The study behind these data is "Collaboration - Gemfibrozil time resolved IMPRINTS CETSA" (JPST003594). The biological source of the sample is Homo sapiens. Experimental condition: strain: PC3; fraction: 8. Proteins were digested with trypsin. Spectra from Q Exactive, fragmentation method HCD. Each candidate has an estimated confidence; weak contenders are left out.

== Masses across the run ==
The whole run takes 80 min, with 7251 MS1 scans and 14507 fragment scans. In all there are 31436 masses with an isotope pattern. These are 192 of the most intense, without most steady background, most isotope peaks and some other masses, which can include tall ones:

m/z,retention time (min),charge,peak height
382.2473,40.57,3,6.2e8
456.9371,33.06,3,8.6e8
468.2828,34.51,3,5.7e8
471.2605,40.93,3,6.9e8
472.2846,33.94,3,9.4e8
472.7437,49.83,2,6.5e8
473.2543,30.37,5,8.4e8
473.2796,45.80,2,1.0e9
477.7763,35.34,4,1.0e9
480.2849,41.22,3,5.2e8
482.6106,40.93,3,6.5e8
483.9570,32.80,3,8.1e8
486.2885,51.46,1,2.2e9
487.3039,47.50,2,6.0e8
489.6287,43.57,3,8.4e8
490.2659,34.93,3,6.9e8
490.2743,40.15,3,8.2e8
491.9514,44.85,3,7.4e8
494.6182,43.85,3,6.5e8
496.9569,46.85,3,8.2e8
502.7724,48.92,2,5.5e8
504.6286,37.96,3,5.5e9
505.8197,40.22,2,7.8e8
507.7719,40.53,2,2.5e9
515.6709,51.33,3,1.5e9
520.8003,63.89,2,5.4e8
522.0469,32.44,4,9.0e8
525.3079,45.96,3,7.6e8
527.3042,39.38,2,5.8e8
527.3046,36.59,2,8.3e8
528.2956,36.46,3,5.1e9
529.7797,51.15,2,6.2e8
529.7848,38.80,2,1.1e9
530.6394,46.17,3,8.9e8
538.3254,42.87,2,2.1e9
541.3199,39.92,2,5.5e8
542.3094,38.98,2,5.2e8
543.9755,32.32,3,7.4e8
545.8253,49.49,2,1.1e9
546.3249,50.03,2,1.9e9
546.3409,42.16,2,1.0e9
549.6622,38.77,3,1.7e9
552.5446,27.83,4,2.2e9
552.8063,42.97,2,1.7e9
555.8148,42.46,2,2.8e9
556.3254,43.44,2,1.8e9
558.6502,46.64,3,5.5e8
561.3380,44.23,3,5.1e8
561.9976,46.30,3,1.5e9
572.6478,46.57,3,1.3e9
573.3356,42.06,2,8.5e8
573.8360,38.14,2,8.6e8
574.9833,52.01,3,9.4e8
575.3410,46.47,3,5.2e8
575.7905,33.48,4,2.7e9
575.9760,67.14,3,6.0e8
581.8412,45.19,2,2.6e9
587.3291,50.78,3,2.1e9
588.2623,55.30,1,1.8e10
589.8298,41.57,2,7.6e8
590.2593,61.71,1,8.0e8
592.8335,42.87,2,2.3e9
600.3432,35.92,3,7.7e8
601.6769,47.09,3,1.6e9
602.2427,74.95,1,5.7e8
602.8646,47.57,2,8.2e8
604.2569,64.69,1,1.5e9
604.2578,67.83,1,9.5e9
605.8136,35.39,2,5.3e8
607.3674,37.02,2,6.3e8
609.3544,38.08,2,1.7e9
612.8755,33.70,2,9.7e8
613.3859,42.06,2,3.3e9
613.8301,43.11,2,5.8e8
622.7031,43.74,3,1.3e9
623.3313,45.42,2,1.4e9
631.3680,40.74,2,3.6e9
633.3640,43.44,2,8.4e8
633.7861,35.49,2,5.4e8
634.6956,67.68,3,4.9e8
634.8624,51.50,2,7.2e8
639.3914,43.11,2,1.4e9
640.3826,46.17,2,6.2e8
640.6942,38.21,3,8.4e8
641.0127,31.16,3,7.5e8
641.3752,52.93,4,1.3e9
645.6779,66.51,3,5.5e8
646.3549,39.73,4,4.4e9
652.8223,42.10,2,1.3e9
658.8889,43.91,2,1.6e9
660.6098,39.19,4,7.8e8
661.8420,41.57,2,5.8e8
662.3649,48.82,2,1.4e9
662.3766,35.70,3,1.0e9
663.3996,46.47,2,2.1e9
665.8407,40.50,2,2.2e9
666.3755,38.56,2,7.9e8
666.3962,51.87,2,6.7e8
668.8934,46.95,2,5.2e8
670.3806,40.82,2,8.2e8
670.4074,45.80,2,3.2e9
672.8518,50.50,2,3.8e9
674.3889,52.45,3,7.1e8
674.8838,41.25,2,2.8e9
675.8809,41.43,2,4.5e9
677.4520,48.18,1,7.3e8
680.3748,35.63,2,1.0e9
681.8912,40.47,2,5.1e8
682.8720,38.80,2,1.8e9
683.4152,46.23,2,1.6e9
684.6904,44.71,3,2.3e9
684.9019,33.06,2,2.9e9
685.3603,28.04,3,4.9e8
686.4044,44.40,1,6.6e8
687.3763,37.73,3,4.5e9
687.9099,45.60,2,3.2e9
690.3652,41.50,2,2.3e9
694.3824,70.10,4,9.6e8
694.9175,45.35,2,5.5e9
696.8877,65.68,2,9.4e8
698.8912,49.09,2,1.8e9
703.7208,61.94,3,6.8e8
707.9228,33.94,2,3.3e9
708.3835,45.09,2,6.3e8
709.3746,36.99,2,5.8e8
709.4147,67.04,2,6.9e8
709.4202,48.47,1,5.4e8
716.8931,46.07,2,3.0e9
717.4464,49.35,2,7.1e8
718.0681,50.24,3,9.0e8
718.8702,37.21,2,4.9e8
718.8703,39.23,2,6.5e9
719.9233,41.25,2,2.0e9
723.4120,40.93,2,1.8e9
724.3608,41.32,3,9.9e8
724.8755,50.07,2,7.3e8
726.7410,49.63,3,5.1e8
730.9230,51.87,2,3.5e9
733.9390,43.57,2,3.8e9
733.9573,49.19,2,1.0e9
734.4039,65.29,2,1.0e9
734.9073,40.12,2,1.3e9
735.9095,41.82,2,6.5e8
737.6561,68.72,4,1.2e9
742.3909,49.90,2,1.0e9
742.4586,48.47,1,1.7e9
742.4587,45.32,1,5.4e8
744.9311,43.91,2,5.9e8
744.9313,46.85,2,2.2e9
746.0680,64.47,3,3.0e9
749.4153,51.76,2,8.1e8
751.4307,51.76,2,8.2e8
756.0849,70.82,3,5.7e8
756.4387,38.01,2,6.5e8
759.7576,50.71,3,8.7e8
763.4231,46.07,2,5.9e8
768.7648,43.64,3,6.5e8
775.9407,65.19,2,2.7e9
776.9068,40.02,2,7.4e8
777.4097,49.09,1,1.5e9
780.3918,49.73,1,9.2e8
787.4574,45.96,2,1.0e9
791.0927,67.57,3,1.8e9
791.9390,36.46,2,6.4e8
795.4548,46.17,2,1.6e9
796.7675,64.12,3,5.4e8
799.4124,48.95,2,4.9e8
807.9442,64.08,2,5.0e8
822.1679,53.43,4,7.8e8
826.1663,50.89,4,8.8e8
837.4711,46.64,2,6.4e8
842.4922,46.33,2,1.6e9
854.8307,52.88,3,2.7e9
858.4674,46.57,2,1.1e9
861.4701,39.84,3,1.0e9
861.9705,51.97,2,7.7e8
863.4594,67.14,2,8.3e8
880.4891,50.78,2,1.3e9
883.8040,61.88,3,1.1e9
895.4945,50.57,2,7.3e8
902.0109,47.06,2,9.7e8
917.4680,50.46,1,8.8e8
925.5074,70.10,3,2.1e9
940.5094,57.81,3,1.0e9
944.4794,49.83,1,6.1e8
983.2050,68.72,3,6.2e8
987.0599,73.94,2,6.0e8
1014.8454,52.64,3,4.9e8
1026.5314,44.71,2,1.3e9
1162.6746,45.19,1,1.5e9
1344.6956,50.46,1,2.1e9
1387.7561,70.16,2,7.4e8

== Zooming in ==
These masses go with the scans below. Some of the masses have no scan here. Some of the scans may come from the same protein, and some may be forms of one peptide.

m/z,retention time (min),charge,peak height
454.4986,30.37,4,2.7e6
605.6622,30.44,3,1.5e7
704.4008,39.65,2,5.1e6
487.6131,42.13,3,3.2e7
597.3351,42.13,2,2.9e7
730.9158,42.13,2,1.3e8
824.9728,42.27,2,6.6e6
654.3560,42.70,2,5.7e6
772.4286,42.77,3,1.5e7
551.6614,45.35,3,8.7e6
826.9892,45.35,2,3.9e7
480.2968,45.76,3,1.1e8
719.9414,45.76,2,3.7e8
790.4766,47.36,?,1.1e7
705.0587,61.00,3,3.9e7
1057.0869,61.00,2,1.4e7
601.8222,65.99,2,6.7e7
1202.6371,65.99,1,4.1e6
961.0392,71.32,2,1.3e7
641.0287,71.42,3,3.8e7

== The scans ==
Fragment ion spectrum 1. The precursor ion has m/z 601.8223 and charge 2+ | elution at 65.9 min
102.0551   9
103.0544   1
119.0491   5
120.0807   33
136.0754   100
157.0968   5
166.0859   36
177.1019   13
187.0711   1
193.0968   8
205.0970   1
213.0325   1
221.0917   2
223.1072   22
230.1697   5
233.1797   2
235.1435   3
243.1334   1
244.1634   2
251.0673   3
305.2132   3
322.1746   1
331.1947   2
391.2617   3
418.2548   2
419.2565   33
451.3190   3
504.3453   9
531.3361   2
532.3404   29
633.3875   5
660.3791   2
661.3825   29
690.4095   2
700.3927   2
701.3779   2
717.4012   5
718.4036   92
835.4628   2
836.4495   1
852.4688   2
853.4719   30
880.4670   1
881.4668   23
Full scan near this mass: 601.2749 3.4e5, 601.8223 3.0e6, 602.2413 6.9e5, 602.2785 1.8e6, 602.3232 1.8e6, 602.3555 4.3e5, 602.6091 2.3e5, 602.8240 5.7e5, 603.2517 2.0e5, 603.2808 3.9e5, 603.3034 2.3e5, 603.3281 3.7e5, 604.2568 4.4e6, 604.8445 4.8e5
Annotation:
m/z 166.0859: y1+
m/z 223.1072: y2+
m/z 322.1746: y3+
m/z 419.2565: b1+
m/z 532.3404: b2+
m/z 661.3825: b3+
m/z 718.4036: b4+
m/z 881.4668: b5+
m/z 205.0970: y2-H2O+
m/z 700.3927: b4-H2O+
m/z 701.3779: b4-NH3+
m/z 391.2617: a1+
m/z 504.3453: a2+
m/z 633.3875: a3+
m/z 690.4095: a4+
m/z 853.4719: a5+
m/z 157.0968: internal VG
m/z 187.0711: internal EG
m/z 193.0968: internal GY-CO
m/z 221.0917: internal GY
m/z 243.1334: internal LE
m/z 102.0551: immonium E
m/z 120.0807: immonium F
m/z 136.0754: immonium Y
m/z 305.2132: intact tag
Potential peptides: {"[+304.2071]-NLEGYVGF": "near certain"}
Source protein: Septin-7 (SEPTIN7, Q16181)

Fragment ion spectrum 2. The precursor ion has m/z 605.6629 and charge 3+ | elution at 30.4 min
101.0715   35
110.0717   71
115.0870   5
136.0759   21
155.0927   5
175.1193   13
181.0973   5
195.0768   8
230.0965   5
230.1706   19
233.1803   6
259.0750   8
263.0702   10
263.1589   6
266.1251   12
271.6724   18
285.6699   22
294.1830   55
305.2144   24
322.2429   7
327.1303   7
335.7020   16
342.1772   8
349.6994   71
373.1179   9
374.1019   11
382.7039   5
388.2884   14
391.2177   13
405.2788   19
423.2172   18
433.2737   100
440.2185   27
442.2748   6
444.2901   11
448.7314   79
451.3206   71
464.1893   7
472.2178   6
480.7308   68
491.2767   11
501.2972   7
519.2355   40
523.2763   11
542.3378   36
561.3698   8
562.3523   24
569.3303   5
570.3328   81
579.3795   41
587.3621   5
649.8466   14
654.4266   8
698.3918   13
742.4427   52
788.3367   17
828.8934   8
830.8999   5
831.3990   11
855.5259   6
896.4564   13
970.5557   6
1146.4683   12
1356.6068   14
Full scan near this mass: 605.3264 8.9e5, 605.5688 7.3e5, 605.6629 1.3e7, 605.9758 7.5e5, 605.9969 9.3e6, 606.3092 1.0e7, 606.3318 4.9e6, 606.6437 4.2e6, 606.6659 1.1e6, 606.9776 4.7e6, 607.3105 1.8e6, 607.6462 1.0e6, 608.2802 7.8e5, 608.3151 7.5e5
Annotation:
m/z 451.3206: y1+
m/z 579.3795: y2+
m/z 742.4427: y3+
m/z 855.5259: y4+
m/z 970.5557: y5+
m/z 433.2737: b1+
m/z 570.3328: b2+
m/z 285.6699: b2++
m/z 698.3918: b3+
m/z 349.6994: b3++
m/z 423.2172: b4++
m/z 480.7308: b5++
m/z 561.3698: y2-H2O+
m/z 562.3523: y2-NH3+
m/z 896.4564: b5-CH4SO+
m/z 472.2178: b5-NH3++
m/z 405.2788: a1+
m/z 542.3378: a2+
m/z 263.0702: internal M[+15.9949]D
m/z 266.1251: internal HQ
m/z 101.0715: immonium Q
m/z 110.0717: immonium H
m/z 136.0759: immonium Y
m/z 305.2144: intact tag
Potential peptides: {"[+304.2071]-QHQM[+15.9949]DIYQK[+304.2071]": "near certain"}
Source protein: Transketolase (TKT, P29401)

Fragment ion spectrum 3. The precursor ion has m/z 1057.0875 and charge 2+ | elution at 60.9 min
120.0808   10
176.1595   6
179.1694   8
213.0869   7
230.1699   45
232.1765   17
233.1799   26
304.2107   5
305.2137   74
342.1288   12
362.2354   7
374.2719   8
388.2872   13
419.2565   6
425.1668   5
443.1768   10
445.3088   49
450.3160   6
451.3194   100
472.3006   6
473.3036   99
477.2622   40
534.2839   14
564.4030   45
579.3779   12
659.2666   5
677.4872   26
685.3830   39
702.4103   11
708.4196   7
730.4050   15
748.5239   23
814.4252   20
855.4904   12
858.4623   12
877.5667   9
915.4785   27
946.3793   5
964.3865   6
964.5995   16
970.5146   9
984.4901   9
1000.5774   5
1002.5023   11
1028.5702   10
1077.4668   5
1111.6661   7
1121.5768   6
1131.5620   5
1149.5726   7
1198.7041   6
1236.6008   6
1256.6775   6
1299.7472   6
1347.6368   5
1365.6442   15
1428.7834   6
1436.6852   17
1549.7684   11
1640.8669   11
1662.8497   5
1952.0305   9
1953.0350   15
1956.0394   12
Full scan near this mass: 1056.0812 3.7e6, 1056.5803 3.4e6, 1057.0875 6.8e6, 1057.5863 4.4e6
Annotation:
m/z 451.3194: y1+
m/z 564.4030: y2+
m/z 677.4872: y3+
m/z 748.5239: y4+
m/z 877.5667: y5+
m/z 964.5995: y6+
m/z 1111.6661: y7+
m/z 1198.7041: y8+
m/z 1299.7472: y9+
m/z 1428.7834: y10+
m/z 1640.8669: y12+
m/z 473.3036: b2+
m/z 685.3830: b4+
m/z 814.4252: b5+
m/z 915.4785: b6+
m/z 1002.5023: b7+
m/z 1149.5726: b8+
m/z 1236.6008: b9+
m/z 1365.6442: b10+
m/z 1436.6852: b11+
m/z 1549.7684: b12+
m/z 1662.8497: b13+
m/z 984.4901: b7-H2O+
m/z 1131.5620: b8-H2O+
m/z 1347.6368: b10-H2O+
m/z 374.2719: a1+
m/z 445.3088: a2+
m/z 1121.5768: a8+
m/z 213.0869: internal PD
m/z 342.1288: internal PDE
m/z 443.1768: internal PDET
m/z 120.0808: immonium F
m/z 305.2137: intact tag
Potential peptides: {"[+304.2071]-PAPDETSFSEALLK[+304.2071]": "near certain"}
Source protein: Interleukin enhancer-binding factor 2 (ILF2, Q12905)

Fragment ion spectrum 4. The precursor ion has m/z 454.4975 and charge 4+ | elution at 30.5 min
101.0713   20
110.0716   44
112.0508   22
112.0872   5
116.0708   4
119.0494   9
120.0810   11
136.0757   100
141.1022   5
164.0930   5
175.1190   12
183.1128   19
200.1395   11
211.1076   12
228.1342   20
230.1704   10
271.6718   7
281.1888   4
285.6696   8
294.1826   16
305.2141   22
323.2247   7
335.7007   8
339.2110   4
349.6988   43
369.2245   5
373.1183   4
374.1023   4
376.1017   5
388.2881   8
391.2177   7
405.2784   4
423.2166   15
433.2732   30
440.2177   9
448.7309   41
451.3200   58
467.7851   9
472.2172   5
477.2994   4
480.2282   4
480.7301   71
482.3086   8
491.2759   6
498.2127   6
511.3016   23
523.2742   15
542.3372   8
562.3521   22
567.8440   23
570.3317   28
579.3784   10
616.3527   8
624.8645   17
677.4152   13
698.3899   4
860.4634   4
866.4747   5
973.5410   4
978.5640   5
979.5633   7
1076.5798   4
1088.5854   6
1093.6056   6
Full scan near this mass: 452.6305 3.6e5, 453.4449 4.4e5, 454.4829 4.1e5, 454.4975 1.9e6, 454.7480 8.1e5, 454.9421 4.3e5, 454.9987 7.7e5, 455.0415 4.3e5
Same neutral mass as scan 2, at another charge and at about the same time. Shared peaks include scan 2's b2+, b2++, b3+, b3++, b4++, b5++, y1+ and y2+.
Annotation:
m/z 451.3200: y1+
m/z 579.3784: y2+
m/z 433.2732: b1+
m/z 570.3317: b2+
m/z 285.6696: b2++
m/z 698.3899: b3+
m/z 349.6988: b3++
m/z 423.2166: b4++
m/z 480.7301: b5++
m/z 562.3521: y2-NH3+
m/z 472.2172: b5-NH3++
m/z 405.2784: a1+
m/z 542.3372: a2+
m/z 101.0713: immonium Q
m/z 110.0716: immonium H
m/z 136.0757: immonium Y
m/z 305.2141: intact tag
Potential peptides: {"[+304.2071]-QHQM[+15.9949]DIYQK[+304.2071]": "near certain"}
Source protein: Transketolase (TKT, P29401)

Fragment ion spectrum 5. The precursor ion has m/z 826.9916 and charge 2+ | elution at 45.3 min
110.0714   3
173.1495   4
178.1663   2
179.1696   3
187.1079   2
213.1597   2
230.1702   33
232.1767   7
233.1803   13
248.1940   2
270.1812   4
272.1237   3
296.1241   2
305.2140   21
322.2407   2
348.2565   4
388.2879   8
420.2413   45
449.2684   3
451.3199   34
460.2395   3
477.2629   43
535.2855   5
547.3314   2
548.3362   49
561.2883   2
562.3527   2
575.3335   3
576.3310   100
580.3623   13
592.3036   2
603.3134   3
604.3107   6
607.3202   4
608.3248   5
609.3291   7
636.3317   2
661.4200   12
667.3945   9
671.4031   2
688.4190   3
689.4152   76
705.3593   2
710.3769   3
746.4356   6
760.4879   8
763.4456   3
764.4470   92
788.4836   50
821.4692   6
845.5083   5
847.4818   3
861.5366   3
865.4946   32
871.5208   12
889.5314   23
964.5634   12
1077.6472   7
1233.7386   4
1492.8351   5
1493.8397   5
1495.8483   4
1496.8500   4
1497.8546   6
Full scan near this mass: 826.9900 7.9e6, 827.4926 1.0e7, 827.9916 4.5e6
Annotation:
m/z 451.3199: y1+
m/z 580.3623: y2+
m/z 667.3945: y3+
m/z 764.4470: y4+
m/z 865.4946: y5+
m/z 964.5634: y6+
m/z 1077.6472: y7+
m/z 1233.7386: y9+
m/z 420.2413: b1+
m/z 477.2629: b2+
m/z 576.3310: b3+
m/z 689.4152: b4+
m/z 788.4836: b5+
m/z 889.5314: b6+
m/z 562.3527: y2-H2O+
m/z 746.4356: y4-H2O+
m/z 847.4818: y5-H2O+
m/z 671.4031: b4-H2O+
m/z 871.5208: b6-H2O+
m/z 449.2684: a2+
m/z 548.3362: a3+
m/z 661.4200: a4+
m/z 760.4879: a5+
m/z 861.5366: a6+
m/z 213.1597: internal VI
m/z 270.1812: internal GVI
m/z 305.2140: intact tag
Potential peptides: {"[+304.2071]-DGVIVTPSEK[+304.2071]": "near certain"}
Source protein: Interleukin enhancer-binding factor 2 (ILF2, Q12905)

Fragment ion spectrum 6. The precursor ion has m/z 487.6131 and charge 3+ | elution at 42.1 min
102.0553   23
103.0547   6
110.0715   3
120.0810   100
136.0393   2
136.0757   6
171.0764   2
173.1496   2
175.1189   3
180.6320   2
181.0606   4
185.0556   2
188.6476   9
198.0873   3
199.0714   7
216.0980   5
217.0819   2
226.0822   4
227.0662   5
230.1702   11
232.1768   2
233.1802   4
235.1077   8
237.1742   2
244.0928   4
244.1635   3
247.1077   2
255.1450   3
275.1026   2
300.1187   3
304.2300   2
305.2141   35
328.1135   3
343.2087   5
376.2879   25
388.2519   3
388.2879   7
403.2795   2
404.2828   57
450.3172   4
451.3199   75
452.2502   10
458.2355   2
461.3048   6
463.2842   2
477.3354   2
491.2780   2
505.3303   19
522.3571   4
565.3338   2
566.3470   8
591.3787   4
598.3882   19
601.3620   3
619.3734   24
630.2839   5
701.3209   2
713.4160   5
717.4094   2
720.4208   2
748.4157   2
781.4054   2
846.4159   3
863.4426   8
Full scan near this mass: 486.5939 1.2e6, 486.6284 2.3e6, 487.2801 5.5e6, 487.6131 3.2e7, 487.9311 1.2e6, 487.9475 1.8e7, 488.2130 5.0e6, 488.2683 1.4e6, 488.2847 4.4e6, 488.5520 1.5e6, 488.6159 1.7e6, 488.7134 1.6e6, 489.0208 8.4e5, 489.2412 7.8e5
Annotation:
m/z 451.3199: y1+
m/z 598.3882: y2+
m/z 713.4160: y3+
m/z 404.2828: b1+
m/z 505.3303: b2+
m/z 619.3734: b3+
m/z 748.4157: b4+
m/z 863.4426: b5+
m/z 601.3620: b3-H2O+
m/z 846.4159: b5-NH3+
m/z 376.2879: a1+
m/z 477.3354: a2+
m/z 591.3787: a3+
m/z 720.4208: a4+
m/z 198.0873: internal TN-H2O
m/z 216.0980: internal TN
m/z 226.0822: internal NE-H2O
m/z 244.0928: internal NE
m/z 102.0553: immonium E
m/z 120.0810: immonium F
m/z 305.2141: intact tag
Potential peptides: {"[+304.2071]-VTNEDFK[+304.2071]": "near certain"}
Source protein: 26S proteasome regulatory subunit 4 (PSMC1, P62191)

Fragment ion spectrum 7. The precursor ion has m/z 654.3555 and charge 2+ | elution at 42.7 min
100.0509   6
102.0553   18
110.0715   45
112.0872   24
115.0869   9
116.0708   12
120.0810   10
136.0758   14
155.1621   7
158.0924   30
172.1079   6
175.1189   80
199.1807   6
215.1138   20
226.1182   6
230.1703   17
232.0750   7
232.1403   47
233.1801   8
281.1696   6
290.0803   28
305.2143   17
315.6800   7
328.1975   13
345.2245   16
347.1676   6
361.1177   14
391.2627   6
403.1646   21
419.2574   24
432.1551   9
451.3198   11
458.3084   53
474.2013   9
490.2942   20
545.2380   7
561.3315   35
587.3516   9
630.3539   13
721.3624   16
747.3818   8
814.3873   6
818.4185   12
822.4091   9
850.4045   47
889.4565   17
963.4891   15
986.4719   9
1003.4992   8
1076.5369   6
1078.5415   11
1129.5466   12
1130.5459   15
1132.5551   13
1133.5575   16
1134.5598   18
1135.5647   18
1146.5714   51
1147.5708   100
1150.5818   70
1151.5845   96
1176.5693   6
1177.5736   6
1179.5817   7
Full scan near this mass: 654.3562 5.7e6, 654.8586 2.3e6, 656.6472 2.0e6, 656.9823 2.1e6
Annotation:
m/z 175.1189: y1+
m/z 232.1403: y2+
m/z 345.2245: y3+
m/z 458.3084: y4+
m/z 587.3516: y5+
m/z 747.3818: y6+
m/z 818.4185: y7+
m/z 889.4565: y8+
m/z 419.2574: b1+
m/z 490.2942: b2+
m/z 561.3315: b3+
m/z 721.3624: b4+
m/z 850.4045: b5+
m/z 963.4891: b6+
m/z 158.0924: y1-NH3+
m/z 215.1138: y2-NH3+
m/z 328.1975: y3-NH3+
m/z 391.2627: a1+
m/z 822.4091: a5+
m/z 361.1177: internal AC[+57.0215]E
m/z 403.1646: internal C[+57.0215]EL
m/z 432.1551: internal AAC[+57.0215]E
m/z 474.2013: internal AC[+57.0215]EL
m/z 102.0553: immonium E
m/z 112.0872: immonium R-NH3
m/z 305.2143: intact tag
Potential peptides: {"[+304.2071]-NAAC[+57.0215]ELLGR": "near certain"}
Source protein: Adenine phosphoribosyltransferase (APRT, P07741)

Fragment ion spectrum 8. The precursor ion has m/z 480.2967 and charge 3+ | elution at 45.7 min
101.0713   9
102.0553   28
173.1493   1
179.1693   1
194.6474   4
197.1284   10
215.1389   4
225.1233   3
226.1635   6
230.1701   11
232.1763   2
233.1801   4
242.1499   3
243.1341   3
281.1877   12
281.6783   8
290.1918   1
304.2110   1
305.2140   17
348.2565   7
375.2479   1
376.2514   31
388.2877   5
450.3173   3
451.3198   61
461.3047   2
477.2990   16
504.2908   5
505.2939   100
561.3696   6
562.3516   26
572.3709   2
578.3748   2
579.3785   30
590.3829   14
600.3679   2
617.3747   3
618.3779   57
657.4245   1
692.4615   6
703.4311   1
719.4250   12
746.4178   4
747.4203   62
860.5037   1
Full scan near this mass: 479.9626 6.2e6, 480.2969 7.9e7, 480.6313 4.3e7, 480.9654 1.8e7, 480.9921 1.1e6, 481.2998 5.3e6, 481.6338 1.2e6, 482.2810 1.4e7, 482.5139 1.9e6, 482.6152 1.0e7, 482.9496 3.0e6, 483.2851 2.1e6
Annotation:
m/z 451.3198: y1+
m/z 226.1635: y1++
m/z 579.3785: y2+
m/z 290.1918: y2++
m/z 692.4615: y3+
m/z 376.2514: b1+
m/z 505.2939: b2+
m/z 618.3779: b3+
m/z 747.4203: b4+
m/z 860.5037: b5+
m/z 561.3696: y2-H2O+
m/z 562.3516: y2-NH3+
m/z 281.6783: y2-NH3++
m/z 600.3679: b3-H2O+
m/z 348.2565: a1+
m/z 477.2990: a2+
m/z 590.3829: a3+
m/z 719.4250: a4+
m/z 215.1389: internal EL-CO
m/z 225.1233: internal EL-H2O
m/z 242.1499: internal IQ
m/z 243.1341: internal EL
m/z 101.0713: immonium Q
m/z 102.0553: immonium E
m/z 305.2140: intact tag
Potential peptides: {"[+304.2071]-AELEIQK[+304.2071]": "very likely", "[+304.2071]-AELELQK[+304.2071]": "long shot"}
Source protein: Adenine phosphoribosyltransferase (APRT, P07741) (or a close relative)

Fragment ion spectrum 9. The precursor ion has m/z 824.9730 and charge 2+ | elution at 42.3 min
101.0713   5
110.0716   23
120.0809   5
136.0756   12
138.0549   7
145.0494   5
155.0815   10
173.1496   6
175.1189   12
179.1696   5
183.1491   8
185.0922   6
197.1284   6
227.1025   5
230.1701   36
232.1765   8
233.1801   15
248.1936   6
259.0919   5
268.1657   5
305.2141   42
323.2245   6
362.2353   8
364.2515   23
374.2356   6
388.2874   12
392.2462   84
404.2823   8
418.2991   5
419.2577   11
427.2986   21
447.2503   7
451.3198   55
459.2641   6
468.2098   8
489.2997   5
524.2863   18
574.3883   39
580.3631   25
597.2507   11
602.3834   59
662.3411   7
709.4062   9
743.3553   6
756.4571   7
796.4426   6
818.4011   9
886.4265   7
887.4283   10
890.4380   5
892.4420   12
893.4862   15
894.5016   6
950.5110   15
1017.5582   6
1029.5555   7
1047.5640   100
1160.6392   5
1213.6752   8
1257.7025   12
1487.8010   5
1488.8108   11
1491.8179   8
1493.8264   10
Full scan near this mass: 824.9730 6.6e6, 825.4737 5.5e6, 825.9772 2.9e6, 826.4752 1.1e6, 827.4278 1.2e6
Annotation:
m/z 451.3198: y1+
m/z 580.3631: y2+
m/z 709.4062: y3+
m/z 796.4426: y4+
m/z 893.4862: y5+
m/z 447.2503: y5++
m/z 950.5110: y6+
m/z 1047.5640: y7+
m/z 524.2863: y7++
m/z 1160.6392: y8+
m/z 1257.7025: y9+
m/z 392.2462: b1+
m/z 489.2997: b2+
m/z 602.3834: b3+
m/z 756.4571: b5+
m/z 1029.5555: y7-H2O+
m/z 364.2515: a1+
m/z 574.3883: a3+
m/z 155.0815: internal PG
m/z 185.0922: internal PS
m/z 259.0919: internal EE
m/z 268.1657: internal LPG
m/z 468.2098: internal PGPSE
m/z 597.2507: internal PGPSEE
m/z 305.2141: intact tag
Potential peptides: {"[+304.2071]-SPLPGPSEEK[+304.2071]": "near certain"}
Source protein: Chromatin assembly factor 1 subunit B (CHAF1B, Q13112)

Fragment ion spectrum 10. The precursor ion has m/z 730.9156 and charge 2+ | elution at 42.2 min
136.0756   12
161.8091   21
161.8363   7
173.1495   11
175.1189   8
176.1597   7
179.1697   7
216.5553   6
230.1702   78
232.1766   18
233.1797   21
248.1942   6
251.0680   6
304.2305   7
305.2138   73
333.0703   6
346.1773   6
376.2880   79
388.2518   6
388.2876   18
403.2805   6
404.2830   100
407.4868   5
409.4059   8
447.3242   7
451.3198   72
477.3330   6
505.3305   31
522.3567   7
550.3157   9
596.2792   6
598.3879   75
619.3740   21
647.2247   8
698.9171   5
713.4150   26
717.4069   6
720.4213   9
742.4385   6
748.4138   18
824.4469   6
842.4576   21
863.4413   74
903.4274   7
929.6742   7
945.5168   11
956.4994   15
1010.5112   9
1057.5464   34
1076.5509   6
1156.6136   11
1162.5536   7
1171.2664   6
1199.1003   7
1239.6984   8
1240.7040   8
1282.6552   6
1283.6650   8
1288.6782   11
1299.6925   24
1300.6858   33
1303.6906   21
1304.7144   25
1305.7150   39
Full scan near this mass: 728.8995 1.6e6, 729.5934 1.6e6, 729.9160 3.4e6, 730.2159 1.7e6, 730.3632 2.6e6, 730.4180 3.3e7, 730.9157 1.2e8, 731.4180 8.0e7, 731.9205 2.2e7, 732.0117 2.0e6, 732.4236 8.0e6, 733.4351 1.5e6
Same neutral mass as scan 6, in a different charge state and at about the same time. Shared peaks include scan 6's b1+, b2+, b3+, b4+, b5+, y1+, y2+ and y3+.
Annotation:
m/z 451.3198: y1+
m/z 598.3879: y2+
m/z 713.4150: y3+
m/z 842.4576: y4+
m/z 956.4994: y5+
m/z 1057.5464: y6+
m/z 404.2830: b1+
m/z 505.3305: b2+
m/z 619.3740: b3+
m/z 748.4138: b4+
m/z 863.4413: b5+
m/z 1010.5112: b6+
m/z 824.4469: y4-H2O+
m/z 376.2880: a1+
m/z 477.3330: a2+
m/z 720.4213: a4+
m/z 305.2138: intact tag
Potential peptides: {"[+304.2071]-VTNEDFK[+304.2071]": "near certain"}
Source protein: 26S proteasome regulatory subunit 4 (PSMC1, P62191)

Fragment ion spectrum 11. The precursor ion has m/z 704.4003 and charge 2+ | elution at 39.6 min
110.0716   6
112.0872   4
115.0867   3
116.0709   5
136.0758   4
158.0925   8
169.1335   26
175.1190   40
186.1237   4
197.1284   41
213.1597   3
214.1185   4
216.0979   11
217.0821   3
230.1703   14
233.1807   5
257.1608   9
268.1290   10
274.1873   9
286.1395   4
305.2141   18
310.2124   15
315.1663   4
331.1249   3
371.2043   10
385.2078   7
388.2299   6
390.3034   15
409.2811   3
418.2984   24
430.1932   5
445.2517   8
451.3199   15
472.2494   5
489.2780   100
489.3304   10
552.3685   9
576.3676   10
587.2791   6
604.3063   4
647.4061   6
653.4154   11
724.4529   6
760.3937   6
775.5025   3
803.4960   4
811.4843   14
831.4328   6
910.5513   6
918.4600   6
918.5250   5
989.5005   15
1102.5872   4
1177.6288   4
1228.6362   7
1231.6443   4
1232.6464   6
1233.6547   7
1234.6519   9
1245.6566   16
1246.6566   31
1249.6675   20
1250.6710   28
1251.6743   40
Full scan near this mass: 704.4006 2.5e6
Annotation:
m/z 175.1190: y1+
m/z 274.1873: y2+
m/z 388.2299: y3+
m/z 489.2780: y4+
m/z 604.3063: y5+
m/z 760.3937: y7+
m/z 831.4328: y8+
m/z 918.4600: y9+
m/z 989.5005: y10+
m/z 418.2984: b1+
m/z 489.3304: b2+
m/z 576.3676: b3+
m/z 647.4061: b4+
m/z 803.4960: b6+
m/z 918.5250: b7+
m/z 158.0925: y1-NH3+
m/z 257.1608: y2-NH3+
m/z 371.2043: y3-NH3+
m/z 472.2494: y4-NH3+
m/z 587.2791: y5-NH3+
m/z 390.3034: a1+
m/z 775.5025: a6+
m/z 186.1237: internal NV-CO
m/z 214.1185: internal NV
m/z 216.0979: internal TN
m/z 217.0821: internal DT
m/z 315.1663: internal TNV
m/z 331.1249: internal DTN
m/z 430.1932: internal VDTN
m/z 112.0872: immonium R-NH3
m/z 305.2141: intact tag
Potential peptides: {"[+304.2071]-LASAGVDTNVR picked at isotope +1": "near certain"}
Source protein: Chromatin assembly factor 1 subunit B (CHAF1B, Q13112)

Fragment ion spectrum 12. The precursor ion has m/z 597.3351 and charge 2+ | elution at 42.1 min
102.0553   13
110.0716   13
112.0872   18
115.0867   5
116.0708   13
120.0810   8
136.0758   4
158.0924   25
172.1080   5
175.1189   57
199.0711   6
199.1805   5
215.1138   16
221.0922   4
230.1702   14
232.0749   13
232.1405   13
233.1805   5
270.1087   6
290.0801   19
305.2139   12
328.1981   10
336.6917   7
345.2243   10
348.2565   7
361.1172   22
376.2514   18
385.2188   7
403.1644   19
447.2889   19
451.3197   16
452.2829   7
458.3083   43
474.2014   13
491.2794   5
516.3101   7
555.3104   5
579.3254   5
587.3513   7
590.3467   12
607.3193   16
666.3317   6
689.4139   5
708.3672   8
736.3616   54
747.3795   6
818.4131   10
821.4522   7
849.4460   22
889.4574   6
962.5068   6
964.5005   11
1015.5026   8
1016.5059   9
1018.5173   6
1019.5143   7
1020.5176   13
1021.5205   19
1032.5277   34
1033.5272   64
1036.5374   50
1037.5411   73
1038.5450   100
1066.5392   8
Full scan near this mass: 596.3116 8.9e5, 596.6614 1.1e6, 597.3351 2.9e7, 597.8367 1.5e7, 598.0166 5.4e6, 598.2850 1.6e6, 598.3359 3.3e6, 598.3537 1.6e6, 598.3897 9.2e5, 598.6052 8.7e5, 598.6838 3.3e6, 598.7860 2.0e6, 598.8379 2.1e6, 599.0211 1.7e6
Against scan 7, the neutral mass is about 114.04 Da lighter. Shared peaks include scan 7's y1+, y2+, y3+, y4+, y5+, y6+ and y7+. Moved by the same mass: scan 7's b2+ to 376.2514 (b1+ here), b3+ to 447.2889 (b2+ here), b4+ to 607.3193 (b3+ here), b5+ to 736.3616 (b4+ here), b6+ to 849.4460 (b5+ here).
Annotation:
m/z 175.1189: y1+
m/z 232.1405: y2+
m/z 345.2243: y3+
m/z 458.3083: y4+
m/z 587.3513: y5+
m/z 747.3795: y6+
m/z 818.4131: y7+
m/z 376.2514: b1+
m/z 447.2889: b2+
m/z 607.3193: b3+
m/z 736.3616: b4+
m/z 849.4460: b5+
m/z 158.0924: y1-NH3+
m/z 215.1138: y2-NH3+
m/z 328.1981: y3-NH3+
m/z 348.2565: a1+
m/z 579.3254: a3+
m/z 708.3672: a4+
m/z 821.4522: a5+
m/z 361.1172: internal AC[+57.0215]E
m/z 403.1644: internal C[+57.0215]EL
m/z 474.2014: internal AC[+57.0215]EL
m/z 102.0553: immonium E
m/z 112.0872: immonium R-NH3
m/z 305.2139: intact tag
Potential peptides: {"[+304.2071]-AAC[+57.0215]ELLGR": "near certain"}
Source protein: Adenine phosphoribosyltransferase (APRT, P07741)

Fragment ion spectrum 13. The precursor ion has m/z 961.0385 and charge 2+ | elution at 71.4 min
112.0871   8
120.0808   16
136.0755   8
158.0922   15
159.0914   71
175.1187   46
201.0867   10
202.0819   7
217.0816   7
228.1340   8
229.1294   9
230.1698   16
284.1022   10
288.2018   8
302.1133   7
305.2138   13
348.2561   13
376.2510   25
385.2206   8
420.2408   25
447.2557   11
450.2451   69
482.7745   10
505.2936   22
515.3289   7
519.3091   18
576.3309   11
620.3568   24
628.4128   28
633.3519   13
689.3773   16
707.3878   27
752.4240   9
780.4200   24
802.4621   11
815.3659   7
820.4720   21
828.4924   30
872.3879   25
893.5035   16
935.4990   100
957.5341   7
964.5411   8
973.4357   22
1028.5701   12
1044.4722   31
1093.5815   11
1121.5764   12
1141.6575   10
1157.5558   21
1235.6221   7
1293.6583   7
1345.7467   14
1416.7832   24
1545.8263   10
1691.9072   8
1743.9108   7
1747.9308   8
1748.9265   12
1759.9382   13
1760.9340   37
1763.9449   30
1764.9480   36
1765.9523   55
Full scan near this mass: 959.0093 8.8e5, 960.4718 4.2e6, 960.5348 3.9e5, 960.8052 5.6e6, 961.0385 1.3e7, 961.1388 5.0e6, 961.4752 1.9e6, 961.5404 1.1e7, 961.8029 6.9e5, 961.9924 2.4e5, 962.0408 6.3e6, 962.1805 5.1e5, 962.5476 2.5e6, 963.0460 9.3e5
Annotation:
m/z 175.1187: y1+
m/z 288.2018: y2+
m/z 515.3289: y4+
m/z 628.4128: y5+
m/z 828.4924: y7+
m/z 957.5341: y8+
m/z 1028.5701: y9+
m/z 1141.6575: y10+
m/z 1345.7467: y12+
m/z 1416.7832: y13+
m/z 1545.8263: y14+
m/z 376.2510: b1+
m/z 505.2936: b2+
m/z 576.3309: b3+
m/z 633.3519: b4+
m/z 780.4200: b5+
m/z 893.5035: b6+
m/z 964.5411: b7+
m/z 1093.5815: b8+
m/z 1293.6583: b10+
m/z 158.0922: y1-NH3+
m/z 385.2206: y3-NH3+
m/z 348.2561: a1+
m/z 752.4240: a5+
m/z 112.0871: immonium R-NH3
m/z 120.0808: immonium F
m/z 305.2138: intact tag
Potential peptides: {"[+304.2071]-AEAGFLAEAELLNLR": "near certain"}
Source protein: Transketolase (TKT, P29401)

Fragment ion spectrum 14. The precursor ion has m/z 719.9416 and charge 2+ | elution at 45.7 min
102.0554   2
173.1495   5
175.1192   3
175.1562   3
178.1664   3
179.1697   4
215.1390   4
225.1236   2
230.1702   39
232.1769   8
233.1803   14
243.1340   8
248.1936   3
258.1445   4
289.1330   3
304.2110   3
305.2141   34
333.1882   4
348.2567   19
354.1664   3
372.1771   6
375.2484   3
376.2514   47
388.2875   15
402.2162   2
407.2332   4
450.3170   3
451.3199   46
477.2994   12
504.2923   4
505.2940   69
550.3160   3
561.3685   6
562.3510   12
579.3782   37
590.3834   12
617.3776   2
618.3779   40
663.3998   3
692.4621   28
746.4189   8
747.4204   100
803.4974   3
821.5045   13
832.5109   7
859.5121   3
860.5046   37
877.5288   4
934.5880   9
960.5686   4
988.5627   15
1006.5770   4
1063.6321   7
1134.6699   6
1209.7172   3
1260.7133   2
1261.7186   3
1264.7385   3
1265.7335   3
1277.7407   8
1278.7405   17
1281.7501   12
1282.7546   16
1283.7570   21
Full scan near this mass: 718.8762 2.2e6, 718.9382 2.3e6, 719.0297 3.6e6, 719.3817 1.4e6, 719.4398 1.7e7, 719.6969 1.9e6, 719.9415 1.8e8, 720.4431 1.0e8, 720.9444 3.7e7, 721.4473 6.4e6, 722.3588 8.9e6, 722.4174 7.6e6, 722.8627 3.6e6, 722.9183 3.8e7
The same neutral mass as scan 8, at another charge and at about the same time. Shared peaks include scan 8's b1+, b2+, b3+, b4+, b5+, y1+, y2+ and y3+.
Annotation:
m/z 451.3199: y1+
m/z 579.3782: y2+
m/z 692.4621: y3+
m/z 821.5045: y4+
m/z 934.5880: y5+
m/z 1063.6321: y6+
m/z 376.2514: b1+
m/z 505.2940: b2+
m/z 618.3779: b3+
m/z 747.4204: b4+
m/z 860.5046: b5+
m/z 988.5627: b6+
m/z 561.3685: y2-H2O+
m/z 562.3510: y2-NH3+
m/z 803.4974: y4-H2O+
m/z 348.2567: a1+
m/z 477.2994: a2+
m/z 590.3834: a3+
m/z 832.5109: a5+
m/z 960.5686: a6+
m/z 215.1390: internal EL-CO
m/z 225.1236: internal EL-H2O
m/z 243.1340: internal EL
m/z 354.1664: internal ELE-H2O
m/z 372.1771: internal ELE
m/z 102.0554: immonium E
m/z 305.2141: intact tag
Potential peptides: {"[+304.2071]-AELEIQK[+304.2071]": "very likely", "[+304.2071]-AELELQK[+304.2071]": "long shot"}
Source protein: Adenine phosphoribosyltransferase (APRT, P07741) (or a close relative)

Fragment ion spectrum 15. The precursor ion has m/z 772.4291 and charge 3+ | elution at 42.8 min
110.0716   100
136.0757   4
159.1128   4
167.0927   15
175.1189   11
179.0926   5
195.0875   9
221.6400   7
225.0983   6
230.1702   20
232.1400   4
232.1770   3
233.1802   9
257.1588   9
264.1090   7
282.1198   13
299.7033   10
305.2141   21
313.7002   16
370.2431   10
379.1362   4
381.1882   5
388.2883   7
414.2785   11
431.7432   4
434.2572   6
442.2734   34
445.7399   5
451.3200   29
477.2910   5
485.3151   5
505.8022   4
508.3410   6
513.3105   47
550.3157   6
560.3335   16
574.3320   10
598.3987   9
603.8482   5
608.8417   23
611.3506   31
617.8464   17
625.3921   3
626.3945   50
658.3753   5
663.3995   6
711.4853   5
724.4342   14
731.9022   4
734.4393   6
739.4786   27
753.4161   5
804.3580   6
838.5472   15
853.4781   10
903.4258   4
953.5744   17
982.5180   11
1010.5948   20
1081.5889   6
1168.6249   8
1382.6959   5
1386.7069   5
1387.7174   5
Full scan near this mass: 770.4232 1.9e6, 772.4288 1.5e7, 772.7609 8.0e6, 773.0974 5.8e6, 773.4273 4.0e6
Annotation:
m/z 451.3200: y1+
m/z 611.3506: y2+
m/z 724.4342: y3+
m/z 853.4781: y4+
m/z 982.5180: y5+
m/z 1081.5889: y6+
m/z 1168.6249: y7+
m/z 442.2734: b1+
m/z 221.6400: b1++
m/z 513.3105: b2+
m/z 257.1588: b2++
m/z 626.3945: b3+
m/z 313.7002: b3++
m/z 739.4786: b4+
m/z 370.2431: b4++
m/z 838.5472: b5+
m/z 953.5744: b6+
m/z 477.2910: b6++
m/z 1010.5948: b7+
m/z 505.8022: b7++
m/z 574.3320: b8++
m/z 617.8464: b9++
m/z 731.9022: b11++
m/z 608.8417: b9-H2O++
m/z 658.3753: b10-H2O++
m/z 414.2785: a1+
m/z 485.3151: a2+
m/z 598.3987: a3+
m/z 711.4853: a4+
m/z 167.0927: internal GH-CO
m/z 195.0875: internal GH
m/z 225.0983: internal HS
m/z 264.1090: internal GHS-H2O
m/z 282.1198: internal GHS
m/z 381.1882: internal GHSV
m/z 110.0716: immonium H
m/z 305.2141: intact tag
Potential peptides: {"[+304.2071]-HAIIVDGHSVEELC[+57.0215]K[+304.2071]": "near certain"}
Source protein: Transketolase (TKT, P29401)

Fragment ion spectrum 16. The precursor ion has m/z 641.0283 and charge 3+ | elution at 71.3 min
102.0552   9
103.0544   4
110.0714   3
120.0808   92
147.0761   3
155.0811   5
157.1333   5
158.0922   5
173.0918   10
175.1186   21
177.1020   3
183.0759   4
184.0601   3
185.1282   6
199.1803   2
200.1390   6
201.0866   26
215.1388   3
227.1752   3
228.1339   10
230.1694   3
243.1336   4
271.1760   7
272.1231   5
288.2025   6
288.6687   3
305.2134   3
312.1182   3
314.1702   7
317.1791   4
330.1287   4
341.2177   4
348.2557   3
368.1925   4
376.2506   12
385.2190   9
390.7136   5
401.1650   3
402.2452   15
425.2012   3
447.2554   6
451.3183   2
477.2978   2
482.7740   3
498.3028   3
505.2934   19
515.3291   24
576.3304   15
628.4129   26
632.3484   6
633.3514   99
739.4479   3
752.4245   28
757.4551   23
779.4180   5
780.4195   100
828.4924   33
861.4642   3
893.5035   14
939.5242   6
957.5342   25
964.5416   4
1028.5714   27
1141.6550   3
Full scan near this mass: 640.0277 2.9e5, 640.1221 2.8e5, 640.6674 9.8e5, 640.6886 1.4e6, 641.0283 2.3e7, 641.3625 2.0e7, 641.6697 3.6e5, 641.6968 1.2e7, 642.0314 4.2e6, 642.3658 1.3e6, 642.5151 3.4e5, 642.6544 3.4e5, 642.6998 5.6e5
The same neutral mass as scan 13, at another charge and at about the same time. The peaks in common include scan 13's y1+, y2+, y4+, y5+, y7+, y8+, y9+ and y10+.
Annotation:
m/z 175.1186: y1+
m/z 288.2025: y2+
m/z 402.2452: y3+
m/z 515.3291: y4+
m/z 628.4129: y5+
m/z 757.4551: y6+
m/z 828.4924: y7+
m/z 957.5342: y8+
m/z 1028.5714: y9+
m/z 1141.6550: y10+
m/z 376.2506: b1+
m/z 505.2934: b2+
m/z 576.3304: b3+
m/z 633.3514: b4+
m/z 780.4195: b5+
m/z 893.5035: b6+
m/z 964.5416: b7+
m/z 158.0922: y1-NH3+
m/z 271.1760: y2-NH3+
m/z 385.2190: y3-NH3+
m/z 498.3028: y4-NH3+
m/z 739.4479: y6-H2O+
m/z 939.5242: y8-H2O+
m/z 348.2557: a1+
m/z 477.2978: a2+
m/z 752.4245: a5+
m/z 157.1333: internal LA-CO
m/z 173.0918: internal EA-CO
m/z 183.0759: internal EA-H2O
m/z 185.1282: internal LA
m/z 199.1803: internal LL-CO
m/z 200.1390: internal LN-CO
m/z 201.0866: internal EA
m/z 215.1388: internal EL-CO
m/z 227.1752: internal LL
m/z 228.1339: internal LN
m/z 243.1336: internal EL
m/z 272.1231: internal AEA
m/z 312.1182: internal EAE-H2O
m/z 314.1702: internal LAE
m/z 330.1287: internal EAE
m/z 341.2177: internal LLN
m/z 401.1650: internal AEAE
m/z 102.0552: immonium E
m/z 120.0808: immonium F
m/z 305.2134: intact tag
Potential peptides: {"[+304.2071]-AEAGFLAEAELLNLR": "near certain"}
Source protein: Transketolase (TKT, P29401)

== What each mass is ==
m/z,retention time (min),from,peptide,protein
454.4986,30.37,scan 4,[+304.2071]-QHQM[+15.9949]DIYQK[+304.2071],TKT
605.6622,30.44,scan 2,[+304.2071]-QHQM[+15.9949]DIYQK[+304.2071],TKT
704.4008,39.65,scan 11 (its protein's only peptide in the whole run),[+304.2071]-LASAGVDTNVR picked at isotope +1,CHAF1B (rests on one peptide)
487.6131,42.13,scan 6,[+304.2071]-VTNEDFK[+304.2071],PSMC1
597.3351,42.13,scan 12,[+304.2071]-AAC[+57.0215]ELLGR,APRT
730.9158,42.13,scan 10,[+304.2071]-VTNEDFK[+304.2071],PSMC1
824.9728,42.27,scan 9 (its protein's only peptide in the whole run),[+304.2071]-SPLPGPSEEK[+304.2071],CHAF1B (rests on one peptide)
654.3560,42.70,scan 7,[+304.2071]-NAAC[+57.0215]ELLGR,APRT
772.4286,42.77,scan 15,[+304.2071]-HAIIVDGHSVEELC[+57.0215]K[+304.2071],TKT
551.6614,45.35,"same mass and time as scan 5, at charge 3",[+304.2071]-DGVIVTPSEK[+304.2071],ILF2
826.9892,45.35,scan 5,[+304.2071]-DGVIVTPSEK[+304.2071],ILF2
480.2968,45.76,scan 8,[+304.2071]-AELEIQK[+304.2071],APRT (or a close relative)
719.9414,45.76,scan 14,[+304.2071]-AELEIQK[+304.2071],APRT (or a close relative)
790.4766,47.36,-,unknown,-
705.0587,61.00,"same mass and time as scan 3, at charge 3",[+304.2071]-PAPDETSFSEALLK[+304.2071],ILF2
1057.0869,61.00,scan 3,[+304.2071]-PAPDETSFSEALLK[+304.2071],ILF2
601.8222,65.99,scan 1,[+304.2071]-NLEGYVGF,SEPTIN7
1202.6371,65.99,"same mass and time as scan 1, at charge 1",[+304.2071]-NLEGYVGF,SEPTIN7
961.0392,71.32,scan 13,[+304.2071]-AEAGFLAEAELLNLR,TKT
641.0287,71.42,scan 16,[+304.2071]-AEAGFLAEAELLNLR,TKT

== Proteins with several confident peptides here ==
- Scans 2, 4, 13, 15 and 16: 3 peptides of Transketolase (TKT, P29401). These scans cover residues 87-101, 196-204 and 212-226 of its 623 residues.
- Scans 3 and 5: 2 peptides of Interleukin enhancer-binding factor 2 (ILF2, Q12905). These scans cover residues 46-59 and 347-356 of its 390 residues.
- Scans 7, 8, 12 and 14: 3 peptides of Adenine phosphoribosyltransferase (APRT, P07741). These scans cover residues 108-114 and 137-145 of its 180 residues. 1 of the peptides could also come from a close relative.
- Scans 9 and 11: 2 peptides of Chromatin assembly factor 1 subunit B (CHAF1B, Q13112). These scans cover residues 32-42 and 458-467 of its 559 residues.